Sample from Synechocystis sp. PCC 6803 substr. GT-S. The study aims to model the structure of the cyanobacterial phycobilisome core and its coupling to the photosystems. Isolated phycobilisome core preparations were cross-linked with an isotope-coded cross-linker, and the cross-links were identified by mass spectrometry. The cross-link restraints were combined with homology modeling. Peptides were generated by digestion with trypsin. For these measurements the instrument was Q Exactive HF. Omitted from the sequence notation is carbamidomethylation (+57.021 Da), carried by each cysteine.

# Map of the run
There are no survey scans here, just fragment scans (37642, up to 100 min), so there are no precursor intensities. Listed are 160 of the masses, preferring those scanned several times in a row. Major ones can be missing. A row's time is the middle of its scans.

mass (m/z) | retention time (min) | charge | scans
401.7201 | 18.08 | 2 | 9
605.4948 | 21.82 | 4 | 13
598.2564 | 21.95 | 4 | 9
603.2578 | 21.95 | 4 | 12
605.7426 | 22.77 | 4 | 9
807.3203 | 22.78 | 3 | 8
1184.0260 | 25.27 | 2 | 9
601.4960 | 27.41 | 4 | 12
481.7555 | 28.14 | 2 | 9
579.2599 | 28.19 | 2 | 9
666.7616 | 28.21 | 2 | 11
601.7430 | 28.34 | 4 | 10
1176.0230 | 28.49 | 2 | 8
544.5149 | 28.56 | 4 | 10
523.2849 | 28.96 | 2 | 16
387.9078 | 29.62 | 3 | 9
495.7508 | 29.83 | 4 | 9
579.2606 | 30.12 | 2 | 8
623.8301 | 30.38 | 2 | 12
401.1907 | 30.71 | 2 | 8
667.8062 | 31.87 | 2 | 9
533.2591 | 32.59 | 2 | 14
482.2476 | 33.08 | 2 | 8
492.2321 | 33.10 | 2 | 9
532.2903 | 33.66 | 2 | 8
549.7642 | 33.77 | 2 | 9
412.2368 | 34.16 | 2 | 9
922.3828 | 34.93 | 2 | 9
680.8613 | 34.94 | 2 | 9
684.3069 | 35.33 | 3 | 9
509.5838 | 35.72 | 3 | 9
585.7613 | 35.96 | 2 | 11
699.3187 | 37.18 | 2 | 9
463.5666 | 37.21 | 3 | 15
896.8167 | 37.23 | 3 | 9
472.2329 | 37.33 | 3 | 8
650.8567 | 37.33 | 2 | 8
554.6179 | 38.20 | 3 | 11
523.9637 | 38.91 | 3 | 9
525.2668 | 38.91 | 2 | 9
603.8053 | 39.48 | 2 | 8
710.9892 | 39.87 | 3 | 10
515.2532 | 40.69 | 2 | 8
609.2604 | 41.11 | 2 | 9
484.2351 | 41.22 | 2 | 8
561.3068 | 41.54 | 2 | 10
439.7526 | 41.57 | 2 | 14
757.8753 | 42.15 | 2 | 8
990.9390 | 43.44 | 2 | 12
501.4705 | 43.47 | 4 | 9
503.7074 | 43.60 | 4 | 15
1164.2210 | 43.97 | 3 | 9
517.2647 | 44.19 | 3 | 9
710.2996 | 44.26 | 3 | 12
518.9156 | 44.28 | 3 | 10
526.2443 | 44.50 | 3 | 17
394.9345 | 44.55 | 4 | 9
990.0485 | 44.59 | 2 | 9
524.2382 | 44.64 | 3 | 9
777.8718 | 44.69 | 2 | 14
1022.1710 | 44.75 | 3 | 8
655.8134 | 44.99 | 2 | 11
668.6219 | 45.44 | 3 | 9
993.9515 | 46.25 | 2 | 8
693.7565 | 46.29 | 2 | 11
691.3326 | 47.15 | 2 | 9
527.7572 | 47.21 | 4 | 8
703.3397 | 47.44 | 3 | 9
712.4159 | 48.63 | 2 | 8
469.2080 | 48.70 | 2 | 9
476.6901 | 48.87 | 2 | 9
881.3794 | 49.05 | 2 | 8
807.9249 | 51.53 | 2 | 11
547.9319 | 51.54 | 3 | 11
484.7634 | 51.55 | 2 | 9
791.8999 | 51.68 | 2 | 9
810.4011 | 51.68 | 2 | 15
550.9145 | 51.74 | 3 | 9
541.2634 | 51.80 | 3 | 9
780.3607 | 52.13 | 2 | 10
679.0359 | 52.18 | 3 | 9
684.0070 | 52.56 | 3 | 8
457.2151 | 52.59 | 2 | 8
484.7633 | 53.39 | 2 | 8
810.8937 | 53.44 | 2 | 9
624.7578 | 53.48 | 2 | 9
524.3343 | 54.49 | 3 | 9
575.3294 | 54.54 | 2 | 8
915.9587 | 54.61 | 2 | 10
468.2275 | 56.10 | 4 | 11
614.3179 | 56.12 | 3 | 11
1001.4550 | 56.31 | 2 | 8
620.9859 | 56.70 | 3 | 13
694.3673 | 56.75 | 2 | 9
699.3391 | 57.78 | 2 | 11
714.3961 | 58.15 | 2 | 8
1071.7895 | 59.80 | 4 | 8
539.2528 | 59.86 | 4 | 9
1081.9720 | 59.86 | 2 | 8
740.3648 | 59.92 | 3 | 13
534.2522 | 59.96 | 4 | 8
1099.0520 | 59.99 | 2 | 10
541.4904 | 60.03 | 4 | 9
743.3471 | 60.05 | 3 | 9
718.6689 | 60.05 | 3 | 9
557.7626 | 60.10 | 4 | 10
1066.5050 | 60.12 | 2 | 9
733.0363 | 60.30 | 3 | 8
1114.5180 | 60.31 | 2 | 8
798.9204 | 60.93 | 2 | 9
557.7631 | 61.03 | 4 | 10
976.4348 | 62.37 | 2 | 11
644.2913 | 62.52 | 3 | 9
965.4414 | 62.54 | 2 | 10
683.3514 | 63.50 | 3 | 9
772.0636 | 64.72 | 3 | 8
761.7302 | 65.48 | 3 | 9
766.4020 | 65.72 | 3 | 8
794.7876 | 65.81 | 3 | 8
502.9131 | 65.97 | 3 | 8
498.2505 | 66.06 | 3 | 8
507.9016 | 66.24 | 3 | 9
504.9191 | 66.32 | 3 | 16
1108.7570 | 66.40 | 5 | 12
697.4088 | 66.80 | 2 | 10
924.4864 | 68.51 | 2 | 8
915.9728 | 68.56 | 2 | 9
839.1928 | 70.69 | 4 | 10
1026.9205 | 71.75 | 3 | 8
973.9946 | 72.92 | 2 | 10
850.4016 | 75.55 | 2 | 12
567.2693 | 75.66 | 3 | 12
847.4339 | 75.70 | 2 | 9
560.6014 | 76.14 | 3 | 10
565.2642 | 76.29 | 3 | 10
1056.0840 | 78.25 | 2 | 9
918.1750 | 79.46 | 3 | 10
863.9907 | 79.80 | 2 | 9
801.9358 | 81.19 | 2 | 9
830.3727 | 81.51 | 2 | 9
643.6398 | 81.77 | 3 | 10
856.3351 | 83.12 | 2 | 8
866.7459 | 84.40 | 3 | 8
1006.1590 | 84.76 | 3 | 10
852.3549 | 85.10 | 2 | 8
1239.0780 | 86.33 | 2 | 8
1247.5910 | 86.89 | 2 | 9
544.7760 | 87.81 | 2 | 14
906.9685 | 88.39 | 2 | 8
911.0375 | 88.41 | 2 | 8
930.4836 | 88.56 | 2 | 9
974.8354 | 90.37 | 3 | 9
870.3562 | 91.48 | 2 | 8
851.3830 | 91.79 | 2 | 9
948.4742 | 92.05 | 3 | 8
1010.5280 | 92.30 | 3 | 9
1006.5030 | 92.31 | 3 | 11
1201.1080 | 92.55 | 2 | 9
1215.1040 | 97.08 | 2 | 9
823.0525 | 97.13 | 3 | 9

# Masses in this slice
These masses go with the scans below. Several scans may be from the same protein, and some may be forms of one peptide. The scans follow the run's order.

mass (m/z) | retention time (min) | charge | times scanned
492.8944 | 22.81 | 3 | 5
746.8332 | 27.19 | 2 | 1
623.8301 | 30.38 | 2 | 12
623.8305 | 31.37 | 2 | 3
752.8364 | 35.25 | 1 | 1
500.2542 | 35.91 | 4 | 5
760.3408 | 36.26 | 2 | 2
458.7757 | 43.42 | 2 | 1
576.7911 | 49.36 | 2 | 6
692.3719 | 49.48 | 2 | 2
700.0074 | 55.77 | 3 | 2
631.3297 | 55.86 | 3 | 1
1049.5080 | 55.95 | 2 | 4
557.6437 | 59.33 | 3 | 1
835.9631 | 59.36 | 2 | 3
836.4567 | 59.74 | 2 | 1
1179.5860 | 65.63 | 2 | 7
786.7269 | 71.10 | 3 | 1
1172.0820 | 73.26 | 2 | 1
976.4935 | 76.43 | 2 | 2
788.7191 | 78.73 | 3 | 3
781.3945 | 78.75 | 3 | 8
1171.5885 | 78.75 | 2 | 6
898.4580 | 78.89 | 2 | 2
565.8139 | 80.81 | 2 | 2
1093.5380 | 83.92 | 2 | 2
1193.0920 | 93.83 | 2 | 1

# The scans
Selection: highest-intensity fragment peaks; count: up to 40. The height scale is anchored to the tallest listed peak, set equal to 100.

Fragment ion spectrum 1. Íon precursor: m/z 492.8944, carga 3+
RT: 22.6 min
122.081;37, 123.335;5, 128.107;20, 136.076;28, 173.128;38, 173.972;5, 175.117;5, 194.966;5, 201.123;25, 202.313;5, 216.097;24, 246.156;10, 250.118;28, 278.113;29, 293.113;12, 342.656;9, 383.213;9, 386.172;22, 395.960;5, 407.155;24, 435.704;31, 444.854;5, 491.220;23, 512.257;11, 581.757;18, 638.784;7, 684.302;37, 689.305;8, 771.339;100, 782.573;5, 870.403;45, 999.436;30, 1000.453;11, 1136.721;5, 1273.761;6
First choice: VTNYEVSGDEHAR (99%)
Protein: Photosystem I-associated linker protein CpcL (cpcL, P74625)
Fragment matches: 175.117 (y1) | 246.156 (y2) | 383.213 (y3) | 512.257 (y4) | 684.302 (y6) | 342.656 (y6^2+) | 771.339 (y7) | 386.172 (y7^2+) | 870.403 (y8) | 435.704 (y8^2+) | 999.436 (y9) | 581.757 (y10^2+) | 638.784 (y11^2+) | 689.305 (y12^2+) | 201.123 (b2) | 491.220 (y9-H2O^2+) | 173.128 (a2) | 216.097 (int TN) | 250.118 (int NY-CO) | 278.113 (int NY) | 293.113 (int YE) | 407.155 (int NYE) | 136.076 (Imm-Y)

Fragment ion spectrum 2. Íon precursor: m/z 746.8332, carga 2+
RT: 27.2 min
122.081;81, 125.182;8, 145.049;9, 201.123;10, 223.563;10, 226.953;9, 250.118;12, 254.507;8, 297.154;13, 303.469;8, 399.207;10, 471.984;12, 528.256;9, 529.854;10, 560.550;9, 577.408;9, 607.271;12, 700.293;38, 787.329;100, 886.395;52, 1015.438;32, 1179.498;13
Relative to scan 1, this peptide measures about 15.99 Da heavier. Recurring here: scan 1's b2. Moved by the same mass: that scan's y3 to 399.207, y4 to 528.256, y6 to 700.293, y7 to 787.329, y8 to 886.395.
First choice: VTNYEVSGDEH(+15.99)AR (70%)
Protein: Photosystem I-associated linker protein CpcL (cpcL, P74625), if the peptide is right
Fragment matches: 399.207 (y3) | 528.256 (y4) | 700.293 (y6) | 787.329 (y7) | 886.395 (y8) | 1015.438 (y9) | 201.123 (b2) | 607.271 (b5) | 297.154 (b3-H2O)

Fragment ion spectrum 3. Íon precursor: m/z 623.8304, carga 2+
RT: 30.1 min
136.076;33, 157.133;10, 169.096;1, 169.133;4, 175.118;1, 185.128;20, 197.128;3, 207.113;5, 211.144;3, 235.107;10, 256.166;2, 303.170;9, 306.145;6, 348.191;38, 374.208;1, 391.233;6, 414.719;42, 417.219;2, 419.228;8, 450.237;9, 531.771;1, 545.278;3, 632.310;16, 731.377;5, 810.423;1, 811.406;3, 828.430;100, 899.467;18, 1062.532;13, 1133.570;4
First choice: IAYAPVSQNQR (99%)
Protein: Photosystem I-associated linker protein CpcL (cpcL, P74625)
Fragment matches: 175.118 (y1) | 417.219 (y3) | 545.278 (y4) | 632.310 (y5) | 731.377 (y6) | 828.430 (y7) | 414.719 (y7^2+) | 899.467 (y8) | 450.237 (y8^2+) | 1062.532 (y9) | 531.771 (y9^2+) | 1133.570 (y10) | 185.128 (b2) | 348.191 (b3) | 419.228 (b4) | 810.423 (y7-H2O) | 811.406 (y7-NH3) | 157.133 (a2) | 391.233 (a4) | 169.096 (int AP) | 169.133 (int PV-CO) | 197.128 (int PV) | 207.113 (int AY-CO) | 235.107 (int AY) | 306.145 (int AYA) | 136.076 (Imm-Y)

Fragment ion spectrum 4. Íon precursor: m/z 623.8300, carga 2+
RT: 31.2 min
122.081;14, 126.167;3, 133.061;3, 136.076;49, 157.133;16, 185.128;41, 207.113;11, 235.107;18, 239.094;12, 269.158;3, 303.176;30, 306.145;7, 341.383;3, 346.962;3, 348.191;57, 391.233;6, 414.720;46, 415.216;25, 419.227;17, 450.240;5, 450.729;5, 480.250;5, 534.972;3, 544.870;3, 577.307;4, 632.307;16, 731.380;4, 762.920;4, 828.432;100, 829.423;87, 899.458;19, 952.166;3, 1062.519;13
Same precursor as scan 3. Recurring here: scan 3's b4, y5, y6, y7, y7^2+, y8, y8^2+ and y9.
First choice: IAYAPVSQNQR (99%)
Protein: Photosystem I-associated linker protein CpcL (cpcL, P74625)
Fragment matches: 303.176 (y2) | 632.307 (y5) | 731.380 (y6) | 828.432 (y7) | 414.720 (y7^2+) | 899.458 (y8) | 450.240 (y8^2+) | 1062.519 (y9) | 185.128 (b2) | 348.191 (b3) | 419.227 (b4) | 157.133 (a2) | 391.233 (a4) | 207.113 (int AY-CO) | 235.107 (int AY) | 306.145 (int AYA) | 136.076 (Imm-Y)

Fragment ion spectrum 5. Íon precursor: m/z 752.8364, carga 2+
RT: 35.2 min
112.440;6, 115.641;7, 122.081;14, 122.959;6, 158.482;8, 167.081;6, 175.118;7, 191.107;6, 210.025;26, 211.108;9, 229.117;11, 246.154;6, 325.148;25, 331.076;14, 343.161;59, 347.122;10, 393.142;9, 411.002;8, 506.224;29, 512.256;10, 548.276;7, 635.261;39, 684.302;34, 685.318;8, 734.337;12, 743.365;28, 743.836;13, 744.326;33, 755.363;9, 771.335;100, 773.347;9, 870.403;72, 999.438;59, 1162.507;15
Against scan 1, this peptide measures about 28.00 Da heavier. Shared peaks include scan 1's y1, y2, y4, y6, y7, y8 and y9. Moved by the same mass: that scan's b2 to 229.117.
First choice: (+27.99)-VTNYEVSGDEHAR (90%)
Protein: Photosystem I-associated linker protein CpcL (cpcL, P74625)
Fragment matches: 175.118 (y1) | 246.154 (y2) | 512.256 (y4) | 684.302 (y6) | 771.335 (y7) | 870.403 (y8) | 999.438 (y9) | 1162.507 (y10) | 229.117 (b2) | 343.161 (b3) | 506.224 (b4) | 635.261 (b5) | 734.337 (b6) | 211.108 (b2-H2O) | 325.148 (b3-H2O) | 743.836 (precursor-H2O^2+) | 744.326 (precursor-NH3^2+)

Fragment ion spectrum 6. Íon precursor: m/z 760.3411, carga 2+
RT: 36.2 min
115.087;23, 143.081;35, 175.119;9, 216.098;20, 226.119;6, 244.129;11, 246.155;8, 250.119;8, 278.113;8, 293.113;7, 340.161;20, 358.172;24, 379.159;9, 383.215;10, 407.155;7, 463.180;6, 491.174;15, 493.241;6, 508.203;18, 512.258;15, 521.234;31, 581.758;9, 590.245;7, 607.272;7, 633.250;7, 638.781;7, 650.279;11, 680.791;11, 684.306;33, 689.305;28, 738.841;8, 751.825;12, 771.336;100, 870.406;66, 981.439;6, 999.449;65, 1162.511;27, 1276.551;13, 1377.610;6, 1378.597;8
Compared with scan 1, this peptide measures about 43.01 Da heavier. Shared peaks include scan 1's y4, y6, y7, y8, y9, y10^2+, y11^2+ and y12^2+. Moved by the same mass: that scan's b2 to 244.129.
First choice: (+43.01)-VTNYEVSGDEHAR (85%)
Protein: Photosystem I-associated linker protein CpcL (cpcL, P74625)
Fragment matches: 175.119 (y1) | 246.155 (y2) | 383.215 (y3) | 512.258 (y4) | 684.306 (y6) | 771.336 (y7) | 870.406 (y8) | 999.449 (y9) | 1162.511 (y10) | 581.758 (y10^2+) | 1276.551 (y11) | 638.781 (y11^2+) | 1377.610 (y12) | 689.305 (y12^2+) | 143.081 (b1) | 244.129 (b2) | 358.172 (b3) | 521.234 (b4) | 650.279 (b5) | 981.439 (y9-H2O) | 680.791 (y12-NH3^2+) | 226.119 (b2-H2O) | 340.161 (b3-H2O) | 633.250 (b5-NH3) | 115.087 (a1) | 493.241 (a4) | 751.825 (precursor-NH3^2+) | 216.098 (int TN) | 250.119 (int NY-CO) | 278.113 (int NY) | 293.113 (int YE) | 379.159 (int TNY) | 407.155 (int NYE) | 508.203 (int TNYE)

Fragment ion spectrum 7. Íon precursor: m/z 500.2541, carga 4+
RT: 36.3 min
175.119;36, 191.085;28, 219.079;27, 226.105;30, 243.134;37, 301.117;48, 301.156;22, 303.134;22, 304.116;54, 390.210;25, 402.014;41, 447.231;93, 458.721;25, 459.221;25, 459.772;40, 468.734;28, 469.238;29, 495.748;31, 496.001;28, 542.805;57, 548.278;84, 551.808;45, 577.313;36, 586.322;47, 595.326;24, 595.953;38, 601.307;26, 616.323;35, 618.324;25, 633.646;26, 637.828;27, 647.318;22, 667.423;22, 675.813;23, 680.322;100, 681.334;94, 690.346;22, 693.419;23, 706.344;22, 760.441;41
First choice: unidentified

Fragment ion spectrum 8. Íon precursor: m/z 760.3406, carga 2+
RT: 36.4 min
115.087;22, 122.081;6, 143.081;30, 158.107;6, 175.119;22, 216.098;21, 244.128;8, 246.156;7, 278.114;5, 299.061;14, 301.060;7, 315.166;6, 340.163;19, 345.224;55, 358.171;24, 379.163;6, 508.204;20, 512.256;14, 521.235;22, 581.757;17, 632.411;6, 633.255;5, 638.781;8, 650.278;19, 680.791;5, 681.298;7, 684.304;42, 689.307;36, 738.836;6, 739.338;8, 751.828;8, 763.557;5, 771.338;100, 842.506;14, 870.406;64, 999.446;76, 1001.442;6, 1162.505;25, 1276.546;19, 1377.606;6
Same precursor as scan 6 and at about the same time. The peaks in common include that scan's y8, y9, y10, y10^2+, y11, y11^2+, y12 and y12^2+.
First choice: (+43.01)-VTNYEVSGDEHAR (85%)
Protein: Photosystem I-associated linker protein CpcL (cpcL, P74625)
Fragment matches: 175.119 (y1) | 246.156 (y2) | 512.256 (y4) | 684.304 (y6) | 771.338 (y7) | 870.406 (y8) | 999.446 (y9) | 1162.505 (y10) | 581.757 (y10^2+) | 1276.546 (y11) | 638.781 (y11^2+) | 1377.606 (y12) | 689.307 (y12^2+) | 143.081 (b1) | 244.128 (b2) | 358.171 (b3) | 521.235 (b4) | 650.278 (b5) | 680.791 (y12-NH3^2+) | 340.163 (b3-H2O) | 633.255 (b5-NH3) | 115.087 (a1) | 751.828 (precursor-NH3^2+) | 216.098 (int TN) | 278.114 (int NY) | 379.163 (int TNY) | 508.204 (int TNYE) | 681.298 (y12-NH3^2+ iso1)

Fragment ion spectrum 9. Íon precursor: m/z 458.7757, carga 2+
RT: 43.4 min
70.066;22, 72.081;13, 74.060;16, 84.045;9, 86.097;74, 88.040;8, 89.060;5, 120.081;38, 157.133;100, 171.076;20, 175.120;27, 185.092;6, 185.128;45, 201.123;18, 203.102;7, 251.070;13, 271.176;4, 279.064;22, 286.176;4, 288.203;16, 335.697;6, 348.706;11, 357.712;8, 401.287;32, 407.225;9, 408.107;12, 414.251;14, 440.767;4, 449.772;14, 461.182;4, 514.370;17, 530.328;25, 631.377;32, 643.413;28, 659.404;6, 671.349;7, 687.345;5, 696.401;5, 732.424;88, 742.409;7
First choice: ALTTELIR (99%)
Protein: Large ribosomal subunit protein bL17 (rplQ, P73296)
Fragment matches: 175.120 (y1) | 288.203 (y2) | 401.287 (y3) | 530.328 (y4) | 631.377 (y5) | 732.424 (y6) | 185.128 (b2) | 286.176 (b3) | 271.176 (y2-NH3) | 357.712 (y6-H2O^2+) | 414.251 (y7-H2O^2+) | 157.133 (a2) | 449.772 (precursor-H2O^2+) | 185.092 (int TT-H2O) | 203.102 (int TT) | 74.060 (Imm-T) | 84.045 (Imm-E-H2O) | 86.097 (Imm-L/I)

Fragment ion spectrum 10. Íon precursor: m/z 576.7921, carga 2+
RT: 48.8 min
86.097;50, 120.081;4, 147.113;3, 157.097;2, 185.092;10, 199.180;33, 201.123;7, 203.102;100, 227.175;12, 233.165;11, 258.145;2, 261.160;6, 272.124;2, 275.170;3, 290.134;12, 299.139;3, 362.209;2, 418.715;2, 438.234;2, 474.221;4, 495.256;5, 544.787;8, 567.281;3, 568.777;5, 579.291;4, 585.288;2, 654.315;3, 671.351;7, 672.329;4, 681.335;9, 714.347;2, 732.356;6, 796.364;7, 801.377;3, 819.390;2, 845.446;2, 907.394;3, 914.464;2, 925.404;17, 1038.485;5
First choice: IFTTEGTLSPS (75%)
Protein: Photosystem I-associated linker protein CpcL (cpcL, P74625), if the peptide is right
Fragment matches: 203.102 (y2) | 290.134 (y3) | 261.160 (b2) | 362.209 (b3) | 185.092 (y2-H2O) | 272.124 (y3-H2O) | 672.329 (y7-H2O) | 732.356 (b7-H2O) | 845.446 (b8-H2O) | 233.165 (a2) | 201.123 (int LS) | 86.097 (Imm-L/I) | 120.081 (Imm-F)

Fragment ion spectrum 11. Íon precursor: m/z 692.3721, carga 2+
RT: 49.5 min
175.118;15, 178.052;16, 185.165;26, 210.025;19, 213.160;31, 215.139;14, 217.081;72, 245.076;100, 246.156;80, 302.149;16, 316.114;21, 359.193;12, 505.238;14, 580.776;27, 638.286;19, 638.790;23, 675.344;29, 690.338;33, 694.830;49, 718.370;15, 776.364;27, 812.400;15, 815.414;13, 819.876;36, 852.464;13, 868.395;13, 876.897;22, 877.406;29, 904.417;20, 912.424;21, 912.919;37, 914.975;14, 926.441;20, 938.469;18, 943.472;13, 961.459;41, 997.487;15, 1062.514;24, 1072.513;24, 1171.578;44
First choice: IVVEQLEVDPDK (90%)
Protein: Acyl carrier protein (acpP, P20804)
Fragment matches: 359.193 (y3) | 815.414 (y7) | 943.472 (y8) | 1072.513 (y9) | 1171.578 (y10) | 213.160 (b2) | 926.441 (y8-NH3) | 185.165 (a2)

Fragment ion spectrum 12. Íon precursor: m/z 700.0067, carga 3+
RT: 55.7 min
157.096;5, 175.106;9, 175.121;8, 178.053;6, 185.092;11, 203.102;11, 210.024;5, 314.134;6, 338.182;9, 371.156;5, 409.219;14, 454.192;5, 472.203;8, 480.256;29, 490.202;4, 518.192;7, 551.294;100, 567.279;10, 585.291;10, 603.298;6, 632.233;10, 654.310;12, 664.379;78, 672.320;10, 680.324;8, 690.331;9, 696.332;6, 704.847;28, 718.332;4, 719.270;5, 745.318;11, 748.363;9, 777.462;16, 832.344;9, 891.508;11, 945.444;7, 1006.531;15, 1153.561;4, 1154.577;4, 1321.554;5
First choice: TTEGTLSPSAM(+15.99)DNLIAAAYR (99%)
Protein: Photosystem I-associated linker protein CpcL (cpcL, P74625)
Fragment matches: 175.121 (y1) | 338.182 (y2) | 409.219 (y3) | 480.256 (y4) | 551.294 (y5) | 664.379 (y6) | 777.462 (y7) | 891.508 (y8) | 1006.531 (y9) | 1153.561 (y10) | 704.847 (y13^2+) | 748.363 (y14^2+) | 203.102 (b2) | 603.298 (b6) | 690.331 (b7) | 945.444 (b10) | 1321.554 (b13) | 696.332 (y13-NH3^2+) | 185.092 (b2-H2O) | 314.134 (b3-H2O) | 371.156 (b4-H2O) | 472.203 (b5-H2O) | 585.291 (b6-H2O) | 672.320 (b7-H2O) | 175.106 (a2) | 518.192 (int PSAM(+15.99)D) | 632.233 (int PSAM(+15.99)DN)

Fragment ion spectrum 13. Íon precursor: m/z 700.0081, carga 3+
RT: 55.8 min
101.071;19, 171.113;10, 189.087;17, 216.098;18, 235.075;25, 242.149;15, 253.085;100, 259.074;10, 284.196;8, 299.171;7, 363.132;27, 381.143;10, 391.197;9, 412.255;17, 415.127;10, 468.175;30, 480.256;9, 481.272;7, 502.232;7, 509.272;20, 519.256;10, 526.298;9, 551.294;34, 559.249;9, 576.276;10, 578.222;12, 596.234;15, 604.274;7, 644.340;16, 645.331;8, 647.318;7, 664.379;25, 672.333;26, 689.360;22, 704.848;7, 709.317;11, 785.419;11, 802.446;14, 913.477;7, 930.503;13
The same precursor as scan 12 and at about the same time. Recurring here: that scan's y4, y5, y6 and y13^2+.
First choice: TTEGTLSPSAM(+15.99)DNLIAAAYR (60%)
Protein: Photosystem I-associated linker protein CpcL (cpcL, P74625), if the peptide is right
Fragment matches: 480.256 (y4) | 551.294 (y5) | 664.379 (y6) | 704.848 (y13^2+) | 647.318 (y12-H2O^2+) | 672.333 (b7-H2O)

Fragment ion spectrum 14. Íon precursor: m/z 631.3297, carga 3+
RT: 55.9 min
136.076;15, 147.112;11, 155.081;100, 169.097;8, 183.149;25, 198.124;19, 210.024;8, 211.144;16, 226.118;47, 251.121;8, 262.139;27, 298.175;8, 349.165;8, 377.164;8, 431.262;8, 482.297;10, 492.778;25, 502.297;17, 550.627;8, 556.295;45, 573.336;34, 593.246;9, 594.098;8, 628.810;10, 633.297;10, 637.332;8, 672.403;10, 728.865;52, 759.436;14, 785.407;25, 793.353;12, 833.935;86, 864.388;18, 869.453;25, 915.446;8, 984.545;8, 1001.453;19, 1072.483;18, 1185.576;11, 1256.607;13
First choice: GPAPLSLALAHATVTDDDK (99%)
Protein: Cytochrome b6-f complex iron-sulfur subunit 2 (petC2, P26290)
Fragment matches: 147.112 (y1) | 262.139 (y2) | 377.164 (y3) | 593.246 (y5) | 793.353 (y7) | 864.388 (y8) | 1001.453 (y9) | 1072.483 (y10) | 1185.576 (y11) | 1256.607 (y12) | 628.810 (y12^2+) | 728.865 (y14^2+) | 785.407 (y15^2+) | 833.935 (y16^2+) | 556.295 (y16^3+) | 869.453 (y17^2+) | 155.081 (b2) | 226.118 (b3) | 198.124 (a3) | 169.097 (int PA) | 183.149 (int PL-CO) | 211.144 (int PL) | 298.175 (int PLS) | 482.297 (int PLSLA)

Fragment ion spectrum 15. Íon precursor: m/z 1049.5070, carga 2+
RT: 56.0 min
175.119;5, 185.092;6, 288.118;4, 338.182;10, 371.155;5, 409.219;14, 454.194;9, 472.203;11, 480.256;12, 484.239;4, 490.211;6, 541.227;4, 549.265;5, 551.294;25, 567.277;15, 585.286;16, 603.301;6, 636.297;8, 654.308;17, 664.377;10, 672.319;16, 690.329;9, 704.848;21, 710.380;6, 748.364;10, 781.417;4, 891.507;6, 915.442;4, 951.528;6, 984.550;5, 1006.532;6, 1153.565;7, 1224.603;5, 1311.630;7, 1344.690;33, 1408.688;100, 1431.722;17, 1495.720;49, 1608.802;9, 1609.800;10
The same neutral mass as scan 12, at another charge and at about the same time. Shared peaks include scan 12's y4, y5, y6, y8, y9, y10, y13^2+ and y14^2+.
First choice: TTEGTLSPSAM(+15.99)DNLIAAAYR (99%)
Protein: Photosystem I-associated linker protein CpcL (cpcL, P74625)
Fragment matches: 175.119 (y1) | 338.182 (y2) | 409.219 (y3) | 480.256 (y4) | 551.294 (y5) | 664.377 (y6) | 891.507 (y8) | 1006.532 (y9) | 1153.565 (y10) | 1224.603 (y11) | 1311.630 (y12) | 1408.688 (y13) | 704.848 (y13^2+) | 1495.720 (y14) | 748.364 (y14^2+) | 1608.802 (y15) | 490.211 (b5) | 603.301 (b6) | 690.329 (b7) | 1344.690 (y13-CH4SO) | 1431.722 (y14-CH4SO) | 185.092 (b2-H2O) | 371.155 (b4-H2O) | 472.203 (b5-H2O) | 585.286 (b6-H2O) | 672.319 (b7-H2O) | 288.118 (int TEG) | 1609.800 (y15 iso1)

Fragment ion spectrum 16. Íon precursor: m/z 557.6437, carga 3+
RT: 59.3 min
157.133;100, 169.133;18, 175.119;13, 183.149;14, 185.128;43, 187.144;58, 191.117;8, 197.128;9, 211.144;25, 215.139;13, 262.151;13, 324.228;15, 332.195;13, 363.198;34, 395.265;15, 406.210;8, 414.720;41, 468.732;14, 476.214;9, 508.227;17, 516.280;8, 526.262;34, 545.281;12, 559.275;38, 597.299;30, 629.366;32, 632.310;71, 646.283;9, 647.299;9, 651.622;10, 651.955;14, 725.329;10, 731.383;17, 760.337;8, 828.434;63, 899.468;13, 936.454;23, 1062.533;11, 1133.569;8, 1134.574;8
Relative to scan 3, this peptide measures about 424.26 Da heavier. Recurring here: scan 3's y4, y5, y6, y7, y7^2+, y8, y9 and y10.
First choice: TLPLIAYAPVSQNQR (99%)
Protein: Photosystem I-associated linker protein CpcL (cpcL, P74625)
Fragment matches: 175.119 (y1) | 545.281 (y4) | 632.310 (y5) | 731.383 (y6) | 828.434 (y7) | 414.720 (y7^2+) | 899.468 (y8) | 1062.533 (y9) | 1133.569 (y10) | 215.139 (b2) | 406.210 (y7-NH3^2+) | 197.128 (b2-H2O) | 187.144 (a2) | 324.228 (int LPL) | 395.265 (int PLIA) | 526.262 (int PVSQN) | 629.366 (int PLIAYA) | 1134.574 (y10 iso1)

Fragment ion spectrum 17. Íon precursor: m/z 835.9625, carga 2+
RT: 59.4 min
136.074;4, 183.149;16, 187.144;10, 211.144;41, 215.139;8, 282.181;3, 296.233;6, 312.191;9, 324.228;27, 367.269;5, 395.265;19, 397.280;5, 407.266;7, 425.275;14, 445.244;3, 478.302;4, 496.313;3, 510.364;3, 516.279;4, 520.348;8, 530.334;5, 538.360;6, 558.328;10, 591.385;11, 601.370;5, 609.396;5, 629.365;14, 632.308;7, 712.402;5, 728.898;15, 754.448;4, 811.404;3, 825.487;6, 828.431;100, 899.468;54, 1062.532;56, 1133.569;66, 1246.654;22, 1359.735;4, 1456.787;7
The same neutral mass as scan 16, in a different charge state and at about the same time. Shared peaks include scan 16's b2, y5, y7, y8, y9 and y10.
First choice: TLPLIAYAPVSQNQR (99%)
Protein: Photosystem I-associated linker protein CpcL (cpcL, P74625)
Fragment matches: 632.308 (y5) | 828.431 (y7) | 899.468 (y8) | 1062.532 (y9) | 1133.569 (y10) | 1246.654 (y11) | 1359.735 (y12) | 1456.787 (y13) | 728.898 (y13^2+) | 215.139 (b2) | 312.191 (b3) | 425.275 (b4) | 538.360 (b5) | 609.396 (b6) | 811.404 (y7-NH3) | 407.266 (b4-H2O) | 520.348 (b5-H2O) | 591.385 (b6-H2O) | 754.448 (b7-H2O) | 825.487 (b8-H2O) | 187.144 (a2) | 397.280 (a4) | 510.364 (a5) | 183.149 (int LP-CO) | 211.144 (int LP) | 324.228 (int LPL) | 395.265 (int PLIA) | 558.328 (int PLIAY) | 629.365 (int PLIAYA) | 136.074 (Imm-Y)

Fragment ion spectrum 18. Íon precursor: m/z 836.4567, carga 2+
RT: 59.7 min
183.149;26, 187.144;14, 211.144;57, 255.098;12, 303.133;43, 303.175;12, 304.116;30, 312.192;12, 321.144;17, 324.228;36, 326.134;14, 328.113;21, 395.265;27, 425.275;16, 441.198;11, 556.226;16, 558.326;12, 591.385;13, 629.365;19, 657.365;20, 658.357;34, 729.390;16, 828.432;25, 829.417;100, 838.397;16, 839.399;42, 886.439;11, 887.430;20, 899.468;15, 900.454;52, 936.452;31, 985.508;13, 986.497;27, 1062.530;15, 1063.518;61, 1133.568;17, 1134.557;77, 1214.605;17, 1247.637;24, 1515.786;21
Compared with scan 17, this peptide measures about 0.99 Da heavier. Recurring here: scan 17's b3 and b4. Moved by the same mass: scan 17's y7 to 829.417, y8 to 900.454, y9 to 1063.518, y10 to 1134.557, y11 to 1247.637.
First choice: TLPLIAYAPVSQN(+0.98)QR (50%); else TLPLIAYAPVSQ(+0.98)NQR (40%)
Protein: Photosystem I-associated linker protein CpcL (cpcL, P74625)
Fragment matches, taking the likeliest candidate: 303.175 (y2) | 829.417 (y7) | 900.454 (y8) | 1063.518 (y9) | 1134.557 (y10) | 1247.637 (y11) | 729.390 (y13^2+) | 312.192 (b3) | 425.275 (b4) | 591.385 (b6-H2O) | 187.144 (a2) | 324.228 (int LPL) | 395.265 (int PLIA) | 558.326 (int PLIAY) | 629.365 (int PLIAYA)

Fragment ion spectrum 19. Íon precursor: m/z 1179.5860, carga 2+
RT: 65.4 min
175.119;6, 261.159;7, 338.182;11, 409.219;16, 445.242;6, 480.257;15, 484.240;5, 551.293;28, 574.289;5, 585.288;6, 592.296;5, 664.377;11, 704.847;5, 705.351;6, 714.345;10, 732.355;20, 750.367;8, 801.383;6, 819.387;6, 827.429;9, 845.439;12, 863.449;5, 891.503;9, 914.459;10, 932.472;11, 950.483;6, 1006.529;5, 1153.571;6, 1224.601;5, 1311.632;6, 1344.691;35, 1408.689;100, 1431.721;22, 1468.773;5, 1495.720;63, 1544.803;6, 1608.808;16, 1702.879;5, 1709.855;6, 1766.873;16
Relative to scan 15, the neutral mass is about 260.16 Da heavier. Shared peaks include that scan's y9, y10, y11, y12, y13, y13^2+, y14 and y15. Moved by the same mass: that scan's b5 to 750.367 (b7 here), b6 to 863.449 (b8 here), b7 to 950.483 (b9 here).
First choice: IFTTEGTLSPSAM(+15.99)DNLIAAAYR (99%)
Protein: Photosystem I-associated linker protein CpcL (cpcL, P74625)
Fragment matches: 175.119 (y1) | 338.182 (y2) | 409.219 (y3) | 480.257 (y4) | 551.293 (y5) | 664.377 (y6) | 891.503 (y8) | 1006.529 (y9) | 1153.571 (y10) | 1224.601 (y11) | 1311.632 (y12) | 1408.689 (y13) | 704.847 (y13^2+) | 1495.720 (y14) | 1608.808 (y15) | 1709.855 (y16) | 1766.873 (y17) | 261.159 (b2) | 592.296 (b5) | 750.367 (b7) | 863.449 (b8) | 950.483 (b9) | 1344.691 (y13-CH4SO) | 1431.721 (y14-CH4SO) | 1544.803 (y15-CH4SO) | 1702.879 (y17-CH4SO) | 445.242 (b4-H2O) | 574.289 (b5-H2O) | 732.355 (b7-H2O) | 845.439 (b8-H2O) | 932.472 (b9-H2O) | 705.351 (y13^2+ iso1)

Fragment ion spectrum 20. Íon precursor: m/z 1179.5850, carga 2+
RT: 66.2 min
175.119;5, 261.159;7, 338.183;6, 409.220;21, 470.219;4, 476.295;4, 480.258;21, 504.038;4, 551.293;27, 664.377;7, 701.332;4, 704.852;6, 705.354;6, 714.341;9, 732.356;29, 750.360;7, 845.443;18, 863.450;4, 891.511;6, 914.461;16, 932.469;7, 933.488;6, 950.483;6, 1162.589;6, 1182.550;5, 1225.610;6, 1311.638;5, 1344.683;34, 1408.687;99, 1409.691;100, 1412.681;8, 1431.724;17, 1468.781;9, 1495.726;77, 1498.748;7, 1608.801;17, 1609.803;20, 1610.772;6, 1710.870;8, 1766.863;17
Same precursor as scan 19. Recurring here: that scan's y6, y8, y12, y13, y13^2+, y14, y15 and y17.
First choice: IFTTEGTLSPSAM(+15.99)DNLIAAAYR (99%)
Protein: Photosystem I-associated linker protein CpcL (cpcL, P74625)
Fragment matches: 175.119 (y1) | 338.183 (y2) | 409.220 (y3) | 480.258 (y4) | 551.293 (y5) | 664.377 (y6) | 891.511 (y8) | 1311.638 (y12) | 1408.687 (y13) | 704.852 (y13^2+) | 1495.726 (y14) | 1608.801 (y15) | 1766.863 (y17) | 261.159 (b2) | 750.360 (b7) | 863.450 (b8) | 950.483 (b9) | 1344.683 (y13-CH4SO) | 1431.724 (y14-CH4SO) | 732.356 (b7-H2O) | 845.443 (b8-H2O) | 932.469 (b9-H2O) | 705.354 (y13^2+ iso1) | 1409.691 (y13 iso1) | 1609.803 (y15 iso1)

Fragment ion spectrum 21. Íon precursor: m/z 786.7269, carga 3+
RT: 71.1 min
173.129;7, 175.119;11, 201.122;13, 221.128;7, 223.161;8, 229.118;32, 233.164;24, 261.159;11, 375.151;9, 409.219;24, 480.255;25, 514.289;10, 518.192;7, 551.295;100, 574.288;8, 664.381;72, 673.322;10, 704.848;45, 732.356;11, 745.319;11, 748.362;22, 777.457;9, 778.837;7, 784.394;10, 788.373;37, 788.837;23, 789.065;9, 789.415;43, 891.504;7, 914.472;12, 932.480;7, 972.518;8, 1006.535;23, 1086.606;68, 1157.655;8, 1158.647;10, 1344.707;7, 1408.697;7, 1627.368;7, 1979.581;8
Same neutral mass as scan 19, at another charge, but 6 min later. The peaks in common include that scan's y3, y4, y5, y6, y8, y9, y13 and y13^2+.
First choice: IFTTEGTLSPSAM(+15.99)DNLIAAAYR (99%)
Protein: Photosystem I-associated linker protein CpcL (cpcL, P74625)
Fragment matches: 175.119 (y1) | 409.219 (y3) | 480.255 (y4) | 551.295 (y5) | 664.381 (y6) | 777.457 (y7) | 891.504 (y8) | 1006.535 (y9) | 1408.697 (y13) | 704.848 (y13^2+) | 748.362 (y14^2+) | 261.159 (b2) | 574.288 (b5-H2O) | 732.356 (b7-H2O) | 932.480 (b9-H2O) | 233.164 (a2) | 173.129 (int LS-CO) | 201.122 (int LS) | 518.192 (int PSAM(+15.99)D)

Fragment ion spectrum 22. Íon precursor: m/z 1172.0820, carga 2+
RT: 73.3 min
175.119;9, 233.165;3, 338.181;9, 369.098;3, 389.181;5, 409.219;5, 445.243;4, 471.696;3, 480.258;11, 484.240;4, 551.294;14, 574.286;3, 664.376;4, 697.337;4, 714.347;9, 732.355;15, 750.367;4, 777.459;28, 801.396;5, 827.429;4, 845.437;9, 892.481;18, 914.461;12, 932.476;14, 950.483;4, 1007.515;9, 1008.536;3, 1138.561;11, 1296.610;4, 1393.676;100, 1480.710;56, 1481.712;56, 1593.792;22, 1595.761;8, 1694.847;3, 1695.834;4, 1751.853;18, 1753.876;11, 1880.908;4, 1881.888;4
Against scan 20, this peptide measures about 15.01 Da lighter. Shared peaks include scan 20's b7, b9, y1, y2, y3, y4, y5 and y6. Moved by the same mass, divided by the ion's charge: that scan's y12 to 1296.610, y13 to 1393.676, y13^2+ to 697.337, y14 to 1480.710, y15 to 1593.792.
First choice: IFTTEGTLSPSAMDN(+0.98)LIAAAYR (99%)
Protein: Photosystem I-associated linker protein CpcL (cpcL, P74625)
Fragment matches: 175.119 (y1) | 338.181 (y2) | 409.219 (y3) | 480.258 (y4) | 551.294 (y5) | 664.376 (y6) | 777.459 (y7) | 892.481 (y8) | 1007.515 (y9) | 1138.561 (y10) | 1296.610 (y12) | 1393.676 (y13) | 697.337 (y13^2+) | 1480.710 (y14) | 1593.792 (y15) | 1694.847 (y16) | 1751.853 (y17) | 1880.908 (y18) | 750.367 (b7) | 950.483 (b9) | 445.243 (b4-H2O) | 574.286 (b5-H2O) | 732.355 (b7-H2O) | 845.437 (b8-H2O) | 932.476 (b9-H2O) | 233.165 (a2) | 1481.712 (y14 iso1)

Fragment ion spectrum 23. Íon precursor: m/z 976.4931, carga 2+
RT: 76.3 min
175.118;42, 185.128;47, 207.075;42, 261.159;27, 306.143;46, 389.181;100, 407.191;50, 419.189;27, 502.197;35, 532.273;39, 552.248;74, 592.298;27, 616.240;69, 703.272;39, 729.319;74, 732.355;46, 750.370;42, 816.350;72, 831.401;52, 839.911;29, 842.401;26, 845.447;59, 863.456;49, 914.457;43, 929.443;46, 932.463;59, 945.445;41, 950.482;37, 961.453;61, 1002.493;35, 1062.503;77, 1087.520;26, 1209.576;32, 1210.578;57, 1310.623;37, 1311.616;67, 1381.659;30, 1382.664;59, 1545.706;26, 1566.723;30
Compared with scan 22, this peptide measures about 391.18 Da lighter. The peaks in common include that scan's b7 and b9. Moved by the same mass: that scan's y13 to 1002.493 (y10 here).
First choice: IFTTEGTLSPSAMDNLIAA (90%)
Protein: Photosystem I-associated linker protein CpcL (cpcL, P74625)
Fragment matches: 1002.493 (y10) | 261.159 (b2) | 592.298 (b5) | 750.370 (b7) | 863.456 (b8) | 950.482 (b9) | 732.355 (b7-H2O) | 845.447 (b8-H2O) | 932.463 (b9-H2O) | 502.197 (int PSAMD) | 616.240 (int PSAMDN)

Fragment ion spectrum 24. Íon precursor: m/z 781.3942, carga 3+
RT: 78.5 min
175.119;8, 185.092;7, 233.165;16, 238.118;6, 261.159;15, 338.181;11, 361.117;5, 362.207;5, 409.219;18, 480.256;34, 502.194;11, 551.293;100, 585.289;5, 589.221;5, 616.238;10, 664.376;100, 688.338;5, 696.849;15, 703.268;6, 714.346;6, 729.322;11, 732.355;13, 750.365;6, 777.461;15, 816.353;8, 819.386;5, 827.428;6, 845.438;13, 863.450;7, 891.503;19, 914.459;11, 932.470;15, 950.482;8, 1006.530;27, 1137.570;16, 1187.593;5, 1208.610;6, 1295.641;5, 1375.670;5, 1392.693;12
Compared with scan 22, this peptide measures about 0.99 Da lighter. The peaks in common include scan 22's b9, y1, y2, y3, y4, y5, y6 and y7. Moved by the same mass: scan 22's y8 to 891.503, y9 to 1006.530, y10 to 1137.570, y12 to 1295.641, y13 to 1392.693.
First choice: IFTTEGTLSPSAMDNLIAAAYR (99%)
Protein: Photosystem I-associated linker protein CpcL (cpcL, P74625)
Fragment matches: 175.119 (y1) | 338.181 (y2) | 409.219 (y3) | 480.256 (y4) | 551.293 (y5) | 664.376 (y6) | 777.461 (y7) | 891.503 (y8) | 1006.530 (y9) | 1137.570 (y10) | 1208.610 (y11) | 1295.641 (y12) | 1392.693 (y13) | 696.849 (y13^2+) | 261.159 (b2) | 362.207 (b3) | 750.365 (b7) | 863.450 (b8) | 950.482 (b9) | 1375.670 (y13-NH3) | 688.338 (y13-NH3^2+) | 732.355 (b7-H2O) | 845.438 (b8-H2O) | 932.470 (b9-H2O) | 1187.593 (b12-H2O) | 233.165 (a2) | 185.092 (int SP) | 361.117 (int MDN) | 502.194 (int PSAMD) | 616.238 (int PSAMDN)

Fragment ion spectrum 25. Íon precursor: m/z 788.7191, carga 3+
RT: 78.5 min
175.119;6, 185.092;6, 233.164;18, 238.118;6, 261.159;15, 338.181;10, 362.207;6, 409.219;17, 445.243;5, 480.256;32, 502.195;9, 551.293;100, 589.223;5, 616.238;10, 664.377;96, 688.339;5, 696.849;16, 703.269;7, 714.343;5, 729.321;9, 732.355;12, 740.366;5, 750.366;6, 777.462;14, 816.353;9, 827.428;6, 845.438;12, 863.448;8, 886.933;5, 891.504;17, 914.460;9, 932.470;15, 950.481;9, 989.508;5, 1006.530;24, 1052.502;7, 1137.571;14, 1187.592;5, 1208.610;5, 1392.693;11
First choice: not identified

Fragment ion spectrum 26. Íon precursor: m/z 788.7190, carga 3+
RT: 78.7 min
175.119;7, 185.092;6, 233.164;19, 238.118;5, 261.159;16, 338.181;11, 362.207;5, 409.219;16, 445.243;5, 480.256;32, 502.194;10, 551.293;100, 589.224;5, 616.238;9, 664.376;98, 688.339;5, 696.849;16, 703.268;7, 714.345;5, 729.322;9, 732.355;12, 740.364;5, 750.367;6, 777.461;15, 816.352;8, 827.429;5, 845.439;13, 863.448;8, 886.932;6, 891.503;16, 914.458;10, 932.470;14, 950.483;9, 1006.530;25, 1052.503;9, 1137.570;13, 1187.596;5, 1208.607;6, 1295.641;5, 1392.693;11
First choice: none found

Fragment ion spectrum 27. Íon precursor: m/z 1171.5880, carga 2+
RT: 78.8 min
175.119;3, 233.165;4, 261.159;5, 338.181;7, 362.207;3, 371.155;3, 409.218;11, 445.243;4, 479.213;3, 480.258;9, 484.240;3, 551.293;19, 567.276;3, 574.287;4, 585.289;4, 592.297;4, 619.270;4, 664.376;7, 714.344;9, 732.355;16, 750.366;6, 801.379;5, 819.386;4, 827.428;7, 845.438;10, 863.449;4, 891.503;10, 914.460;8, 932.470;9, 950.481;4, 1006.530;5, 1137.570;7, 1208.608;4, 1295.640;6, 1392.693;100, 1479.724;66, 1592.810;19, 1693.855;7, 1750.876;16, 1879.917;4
Same neutral mass as scan 24, in a different charge state and at about the same time. Recurring here: that scan's y5, y6, y8, y9, y10, y11, y12 and y13.
First choice: IFTTEGTLSPSAMDNLIAAAYR (99%)
Protein: Photosystem I-associated linker protein CpcL (cpcL, P74625)
Fragment matches: 175.119 (y1) | 338.181 (y2) | 409.218 (y3) | 480.258 (y4) | 551.293 (y5) | 664.376 (y6) | 891.503 (y8) | 1006.530 (y9) | 1137.570 (y10) | 1208.608 (y11) | 1295.640 (y12) | 1392.693 (y13) | 1479.724 (y14) | 1592.810 (y15) | 1693.855 (y16) | 1750.876 (y17) | 1879.917 (y18) | 261.159 (b2) | 362.207 (b3) | 592.297 (b5) | 750.366 (b7) | 863.449 (b8) | 950.481 (b9) | 445.243 (b4-H2O) | 574.287 (b5-H2O) | 732.355 (b7-H2O) | 845.438 (b8-H2O) | 932.470 (b9-H2O) | 233.165 (a2) | 479.213 (int FTTE)

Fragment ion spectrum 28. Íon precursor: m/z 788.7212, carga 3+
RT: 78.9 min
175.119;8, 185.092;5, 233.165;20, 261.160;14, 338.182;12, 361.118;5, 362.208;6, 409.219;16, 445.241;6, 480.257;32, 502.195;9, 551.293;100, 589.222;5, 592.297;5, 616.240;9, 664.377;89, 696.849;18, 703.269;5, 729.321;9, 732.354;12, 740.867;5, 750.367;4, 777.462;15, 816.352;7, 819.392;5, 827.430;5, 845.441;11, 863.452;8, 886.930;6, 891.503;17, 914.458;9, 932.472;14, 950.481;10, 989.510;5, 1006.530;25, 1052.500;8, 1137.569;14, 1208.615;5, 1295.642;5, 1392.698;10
First choice: unassigned

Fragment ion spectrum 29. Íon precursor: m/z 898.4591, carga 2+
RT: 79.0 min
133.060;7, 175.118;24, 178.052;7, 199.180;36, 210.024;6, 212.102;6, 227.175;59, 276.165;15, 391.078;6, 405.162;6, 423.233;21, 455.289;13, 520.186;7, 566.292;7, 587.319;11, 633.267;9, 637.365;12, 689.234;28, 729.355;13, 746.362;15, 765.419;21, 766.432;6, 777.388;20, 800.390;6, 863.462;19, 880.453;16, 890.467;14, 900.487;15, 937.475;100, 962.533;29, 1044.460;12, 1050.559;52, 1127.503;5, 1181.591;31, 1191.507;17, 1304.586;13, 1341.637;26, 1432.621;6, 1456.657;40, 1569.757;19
First choice: LLLDCMLGDQTLFTR (99%)
Protein: Glucose-6-phosphate 1-dehydrogenase (zwf, P73411)
Fragment matches: 175.118 (y1) | 276.165 (y2) | 423.233 (y3) | 637.365 (y5) | 765.419 (y6) | 880.453 (y7) | 937.475 (y8) | 1050.559 (y9) | 1181.591 (y10) | 1341.637 (y11) | 1456.657 (y12) | 1569.757 (y13) | 227.175 (b2) | 455.289 (b4) | 746.362 (b6) | 199.180 (a2) | 405.162 (int CML)

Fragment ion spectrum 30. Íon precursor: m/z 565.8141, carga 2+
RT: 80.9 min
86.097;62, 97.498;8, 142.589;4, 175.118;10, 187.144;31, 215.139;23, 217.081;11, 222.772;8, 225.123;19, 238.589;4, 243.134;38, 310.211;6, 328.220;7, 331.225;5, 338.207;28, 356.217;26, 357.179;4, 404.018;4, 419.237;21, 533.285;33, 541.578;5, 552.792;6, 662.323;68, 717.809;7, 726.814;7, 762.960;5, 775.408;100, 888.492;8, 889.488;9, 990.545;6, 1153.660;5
First choice: (+42.01)-VTLLENPFR (99%)
Protein: Glucose-6-phosphate 1-dehydrogenase (zwf, P73411)
Fragment matches: 175.118 (y1) | 419.237 (y3) | 533.285 (y4) | 662.323 (y5) | 775.408 (y6) | 888.492 (y7) | 243.134 (b2) | 356.217 (b3) | 225.123 (b2-H2O) | 338.207 (b3-H2O) | 215.139 (a2) | 328.220 (a3) | 86.097 (Imm-L/I) | 889.488 (y7 iso1)

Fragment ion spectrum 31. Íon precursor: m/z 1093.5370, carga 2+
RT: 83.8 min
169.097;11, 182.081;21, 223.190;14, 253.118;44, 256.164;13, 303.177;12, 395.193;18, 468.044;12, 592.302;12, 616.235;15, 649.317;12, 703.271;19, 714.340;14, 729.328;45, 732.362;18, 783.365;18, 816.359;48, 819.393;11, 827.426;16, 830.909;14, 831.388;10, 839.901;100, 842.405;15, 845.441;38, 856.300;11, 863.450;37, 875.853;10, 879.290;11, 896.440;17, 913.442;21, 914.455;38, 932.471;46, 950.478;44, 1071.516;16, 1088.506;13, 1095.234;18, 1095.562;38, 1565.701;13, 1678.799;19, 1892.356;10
Relative to scan 24, the neutral mass is about 156.10 Da lighter. The peaks in common include that scan's b8 and b9. Moved by the same mass: scan 24's y2 to 182.081 (y1 here), y3 to 253.118 (y2 here), y5 to 395.193 (y4 here).
First choice: IFTTEGTLSPSAMDNLIAAAY (90%)
Protein: Photosystem I-associated linker protein CpcL (cpcL, P74625)
Fragment matches: 182.081 (y1) | 253.118 (y2) | 395.193 (y4) | 592.302 (b5) | 649.317 (b6) | 863.450 (b8) | 950.478 (b9) | 1565.701 (b15) | 1678.799 (b16) | 732.362 (b7-H2O) | 845.441 (b8-H2O) | 932.471 (b9-H2O) | 256.164 (int IAA) | 616.235 (int PSAMDN)

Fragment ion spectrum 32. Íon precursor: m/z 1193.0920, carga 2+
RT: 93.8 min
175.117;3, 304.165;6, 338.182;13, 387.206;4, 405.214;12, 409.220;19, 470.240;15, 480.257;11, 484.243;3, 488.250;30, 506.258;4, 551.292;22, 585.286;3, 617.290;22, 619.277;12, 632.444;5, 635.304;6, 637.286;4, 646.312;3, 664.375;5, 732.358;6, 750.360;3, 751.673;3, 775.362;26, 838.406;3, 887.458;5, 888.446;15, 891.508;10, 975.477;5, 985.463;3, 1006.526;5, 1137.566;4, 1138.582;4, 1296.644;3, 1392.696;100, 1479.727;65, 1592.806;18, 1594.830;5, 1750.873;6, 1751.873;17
Compared with scan 27, this peptide measures about 43.01 Da heavier. Shared peaks include that scan's y6, y8, y9, y10, y13, y14, y15 and y17. Moved by the same mass: that scan's b2 to 304.165, b3 to 405.214, b5 to 635.304.
First choice: (+43.01)-IFTTEGTLSPSAMDNLIAAAYR (85%)
Protein: Photosystem I-associated linker protein CpcL (cpcL, P74625)
Fragment matches: 175.117 (y1) | 338.182 (y2) | 409.220 (y3) | 480.257 (y4) | 551.292 (y5) | 664.375 (y6) | 891.508 (y8) | 1006.526 (y9) | 1137.566 (y10) | 1392.696 (y13) | 1479.727 (y14) | 1592.806 (y15) | 1750.873 (y17) | 304.165 (b2) | 405.214 (b3) | 506.258 (b4) | 635.304 (b5) | 387.206 (b3-H2O) | 488.250 (b4-H2O) | 617.290 (b5-H2O) | 775.362 (b7-H2O) | 888.446 (b8-H2O) | 975.477 (b9-H2O)

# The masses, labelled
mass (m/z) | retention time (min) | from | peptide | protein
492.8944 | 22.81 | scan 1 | VTNYEVSGDEHAR | cpcL
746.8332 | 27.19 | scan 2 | VTNYEVSGDEH(+15.99)AR (uncertain) | cpcL, if the peptide is right
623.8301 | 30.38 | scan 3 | IAYAPVSQNQR | cpcL
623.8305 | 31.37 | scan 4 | IAYAPVSQNQR | cpcL
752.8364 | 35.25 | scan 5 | (+27.99)-VTNYEVSGDEHAR | cpcL
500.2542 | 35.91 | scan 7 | unknown | -
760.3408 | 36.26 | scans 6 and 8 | (+43.01)-VTNYEVSGDEHAR | cpcL
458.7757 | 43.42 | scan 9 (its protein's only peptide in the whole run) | ALTTELIR | rplQ (rests on one peptide)
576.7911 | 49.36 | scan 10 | IFTTEGTLSPS (uncertain) | cpcL, if the peptide is right
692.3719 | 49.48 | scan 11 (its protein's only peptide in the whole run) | IVVEQLEVDPDK | acpP (rests on one peptide)
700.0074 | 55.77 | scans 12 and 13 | TTEGTLSPSAM(+15.99)DNLIAAAYR | cpcL
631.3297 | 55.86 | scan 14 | GPAPLSLALAHATVTDDDK | petC2
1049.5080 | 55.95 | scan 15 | TTEGTLSPSAM(+15.99)DNLIAAAYR | cpcL
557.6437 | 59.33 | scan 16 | TLPLIAYAPVSQNQR | cpcL
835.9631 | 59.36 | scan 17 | TLPLIAYAPVSQNQR | cpcL
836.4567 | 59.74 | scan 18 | TLPLIAYAPVSQN(+0.98)QR (site uncertain) | cpcL
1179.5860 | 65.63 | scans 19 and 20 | IFTTEGTLSPSAM(+15.99)DNLIAAAYR | cpcL
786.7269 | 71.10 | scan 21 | IFTTEGTLSPSAM(+15.99)DNLIAAAYR | cpcL
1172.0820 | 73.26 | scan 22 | IFTTEGTLSPSAMDN(+0.98)LIAAAYR | cpcL
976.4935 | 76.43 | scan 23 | IFTTEGTLSPSAMDNLIAA | cpcL
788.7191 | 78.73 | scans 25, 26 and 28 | unknown | -
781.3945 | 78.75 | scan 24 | IFTTEGTLSPSAMDNLIAAAYR | cpcL
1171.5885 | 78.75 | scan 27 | IFTTEGTLSPSAMDNLIAAAYR | cpcL
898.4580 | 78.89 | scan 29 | LLLDCMLGDQTLFTR | zwf
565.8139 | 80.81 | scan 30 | (+42.01)-VTLLENPFR | zwf
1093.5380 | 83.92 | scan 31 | IFTTEGTLSPSAMDNLIAAAY | cpcL
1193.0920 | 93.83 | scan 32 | (+43.01)-IFTTEGTLSPSAMDNLIAAAYR | cpcL

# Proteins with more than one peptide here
- Scans 1, 3, 4, 5, 6, 8, 12, 15, 16, 17, 18, 19, 20, 21, 22, 23, 24, 27, 31 and 32: 7 peptides of Photosystem I-associated linker protein CpcL (cpcL, P74625). These scans cover residues 2-51 of its 249 residues. Scans 2, 10 and 13 may belong here too.
- Scans 29 and 30: 2 peptides of Glucose-6-phosphate 1-dehydrogenase (zwf, P73411). These scans cover residues 2-10 and 441-455 of its 509 residues.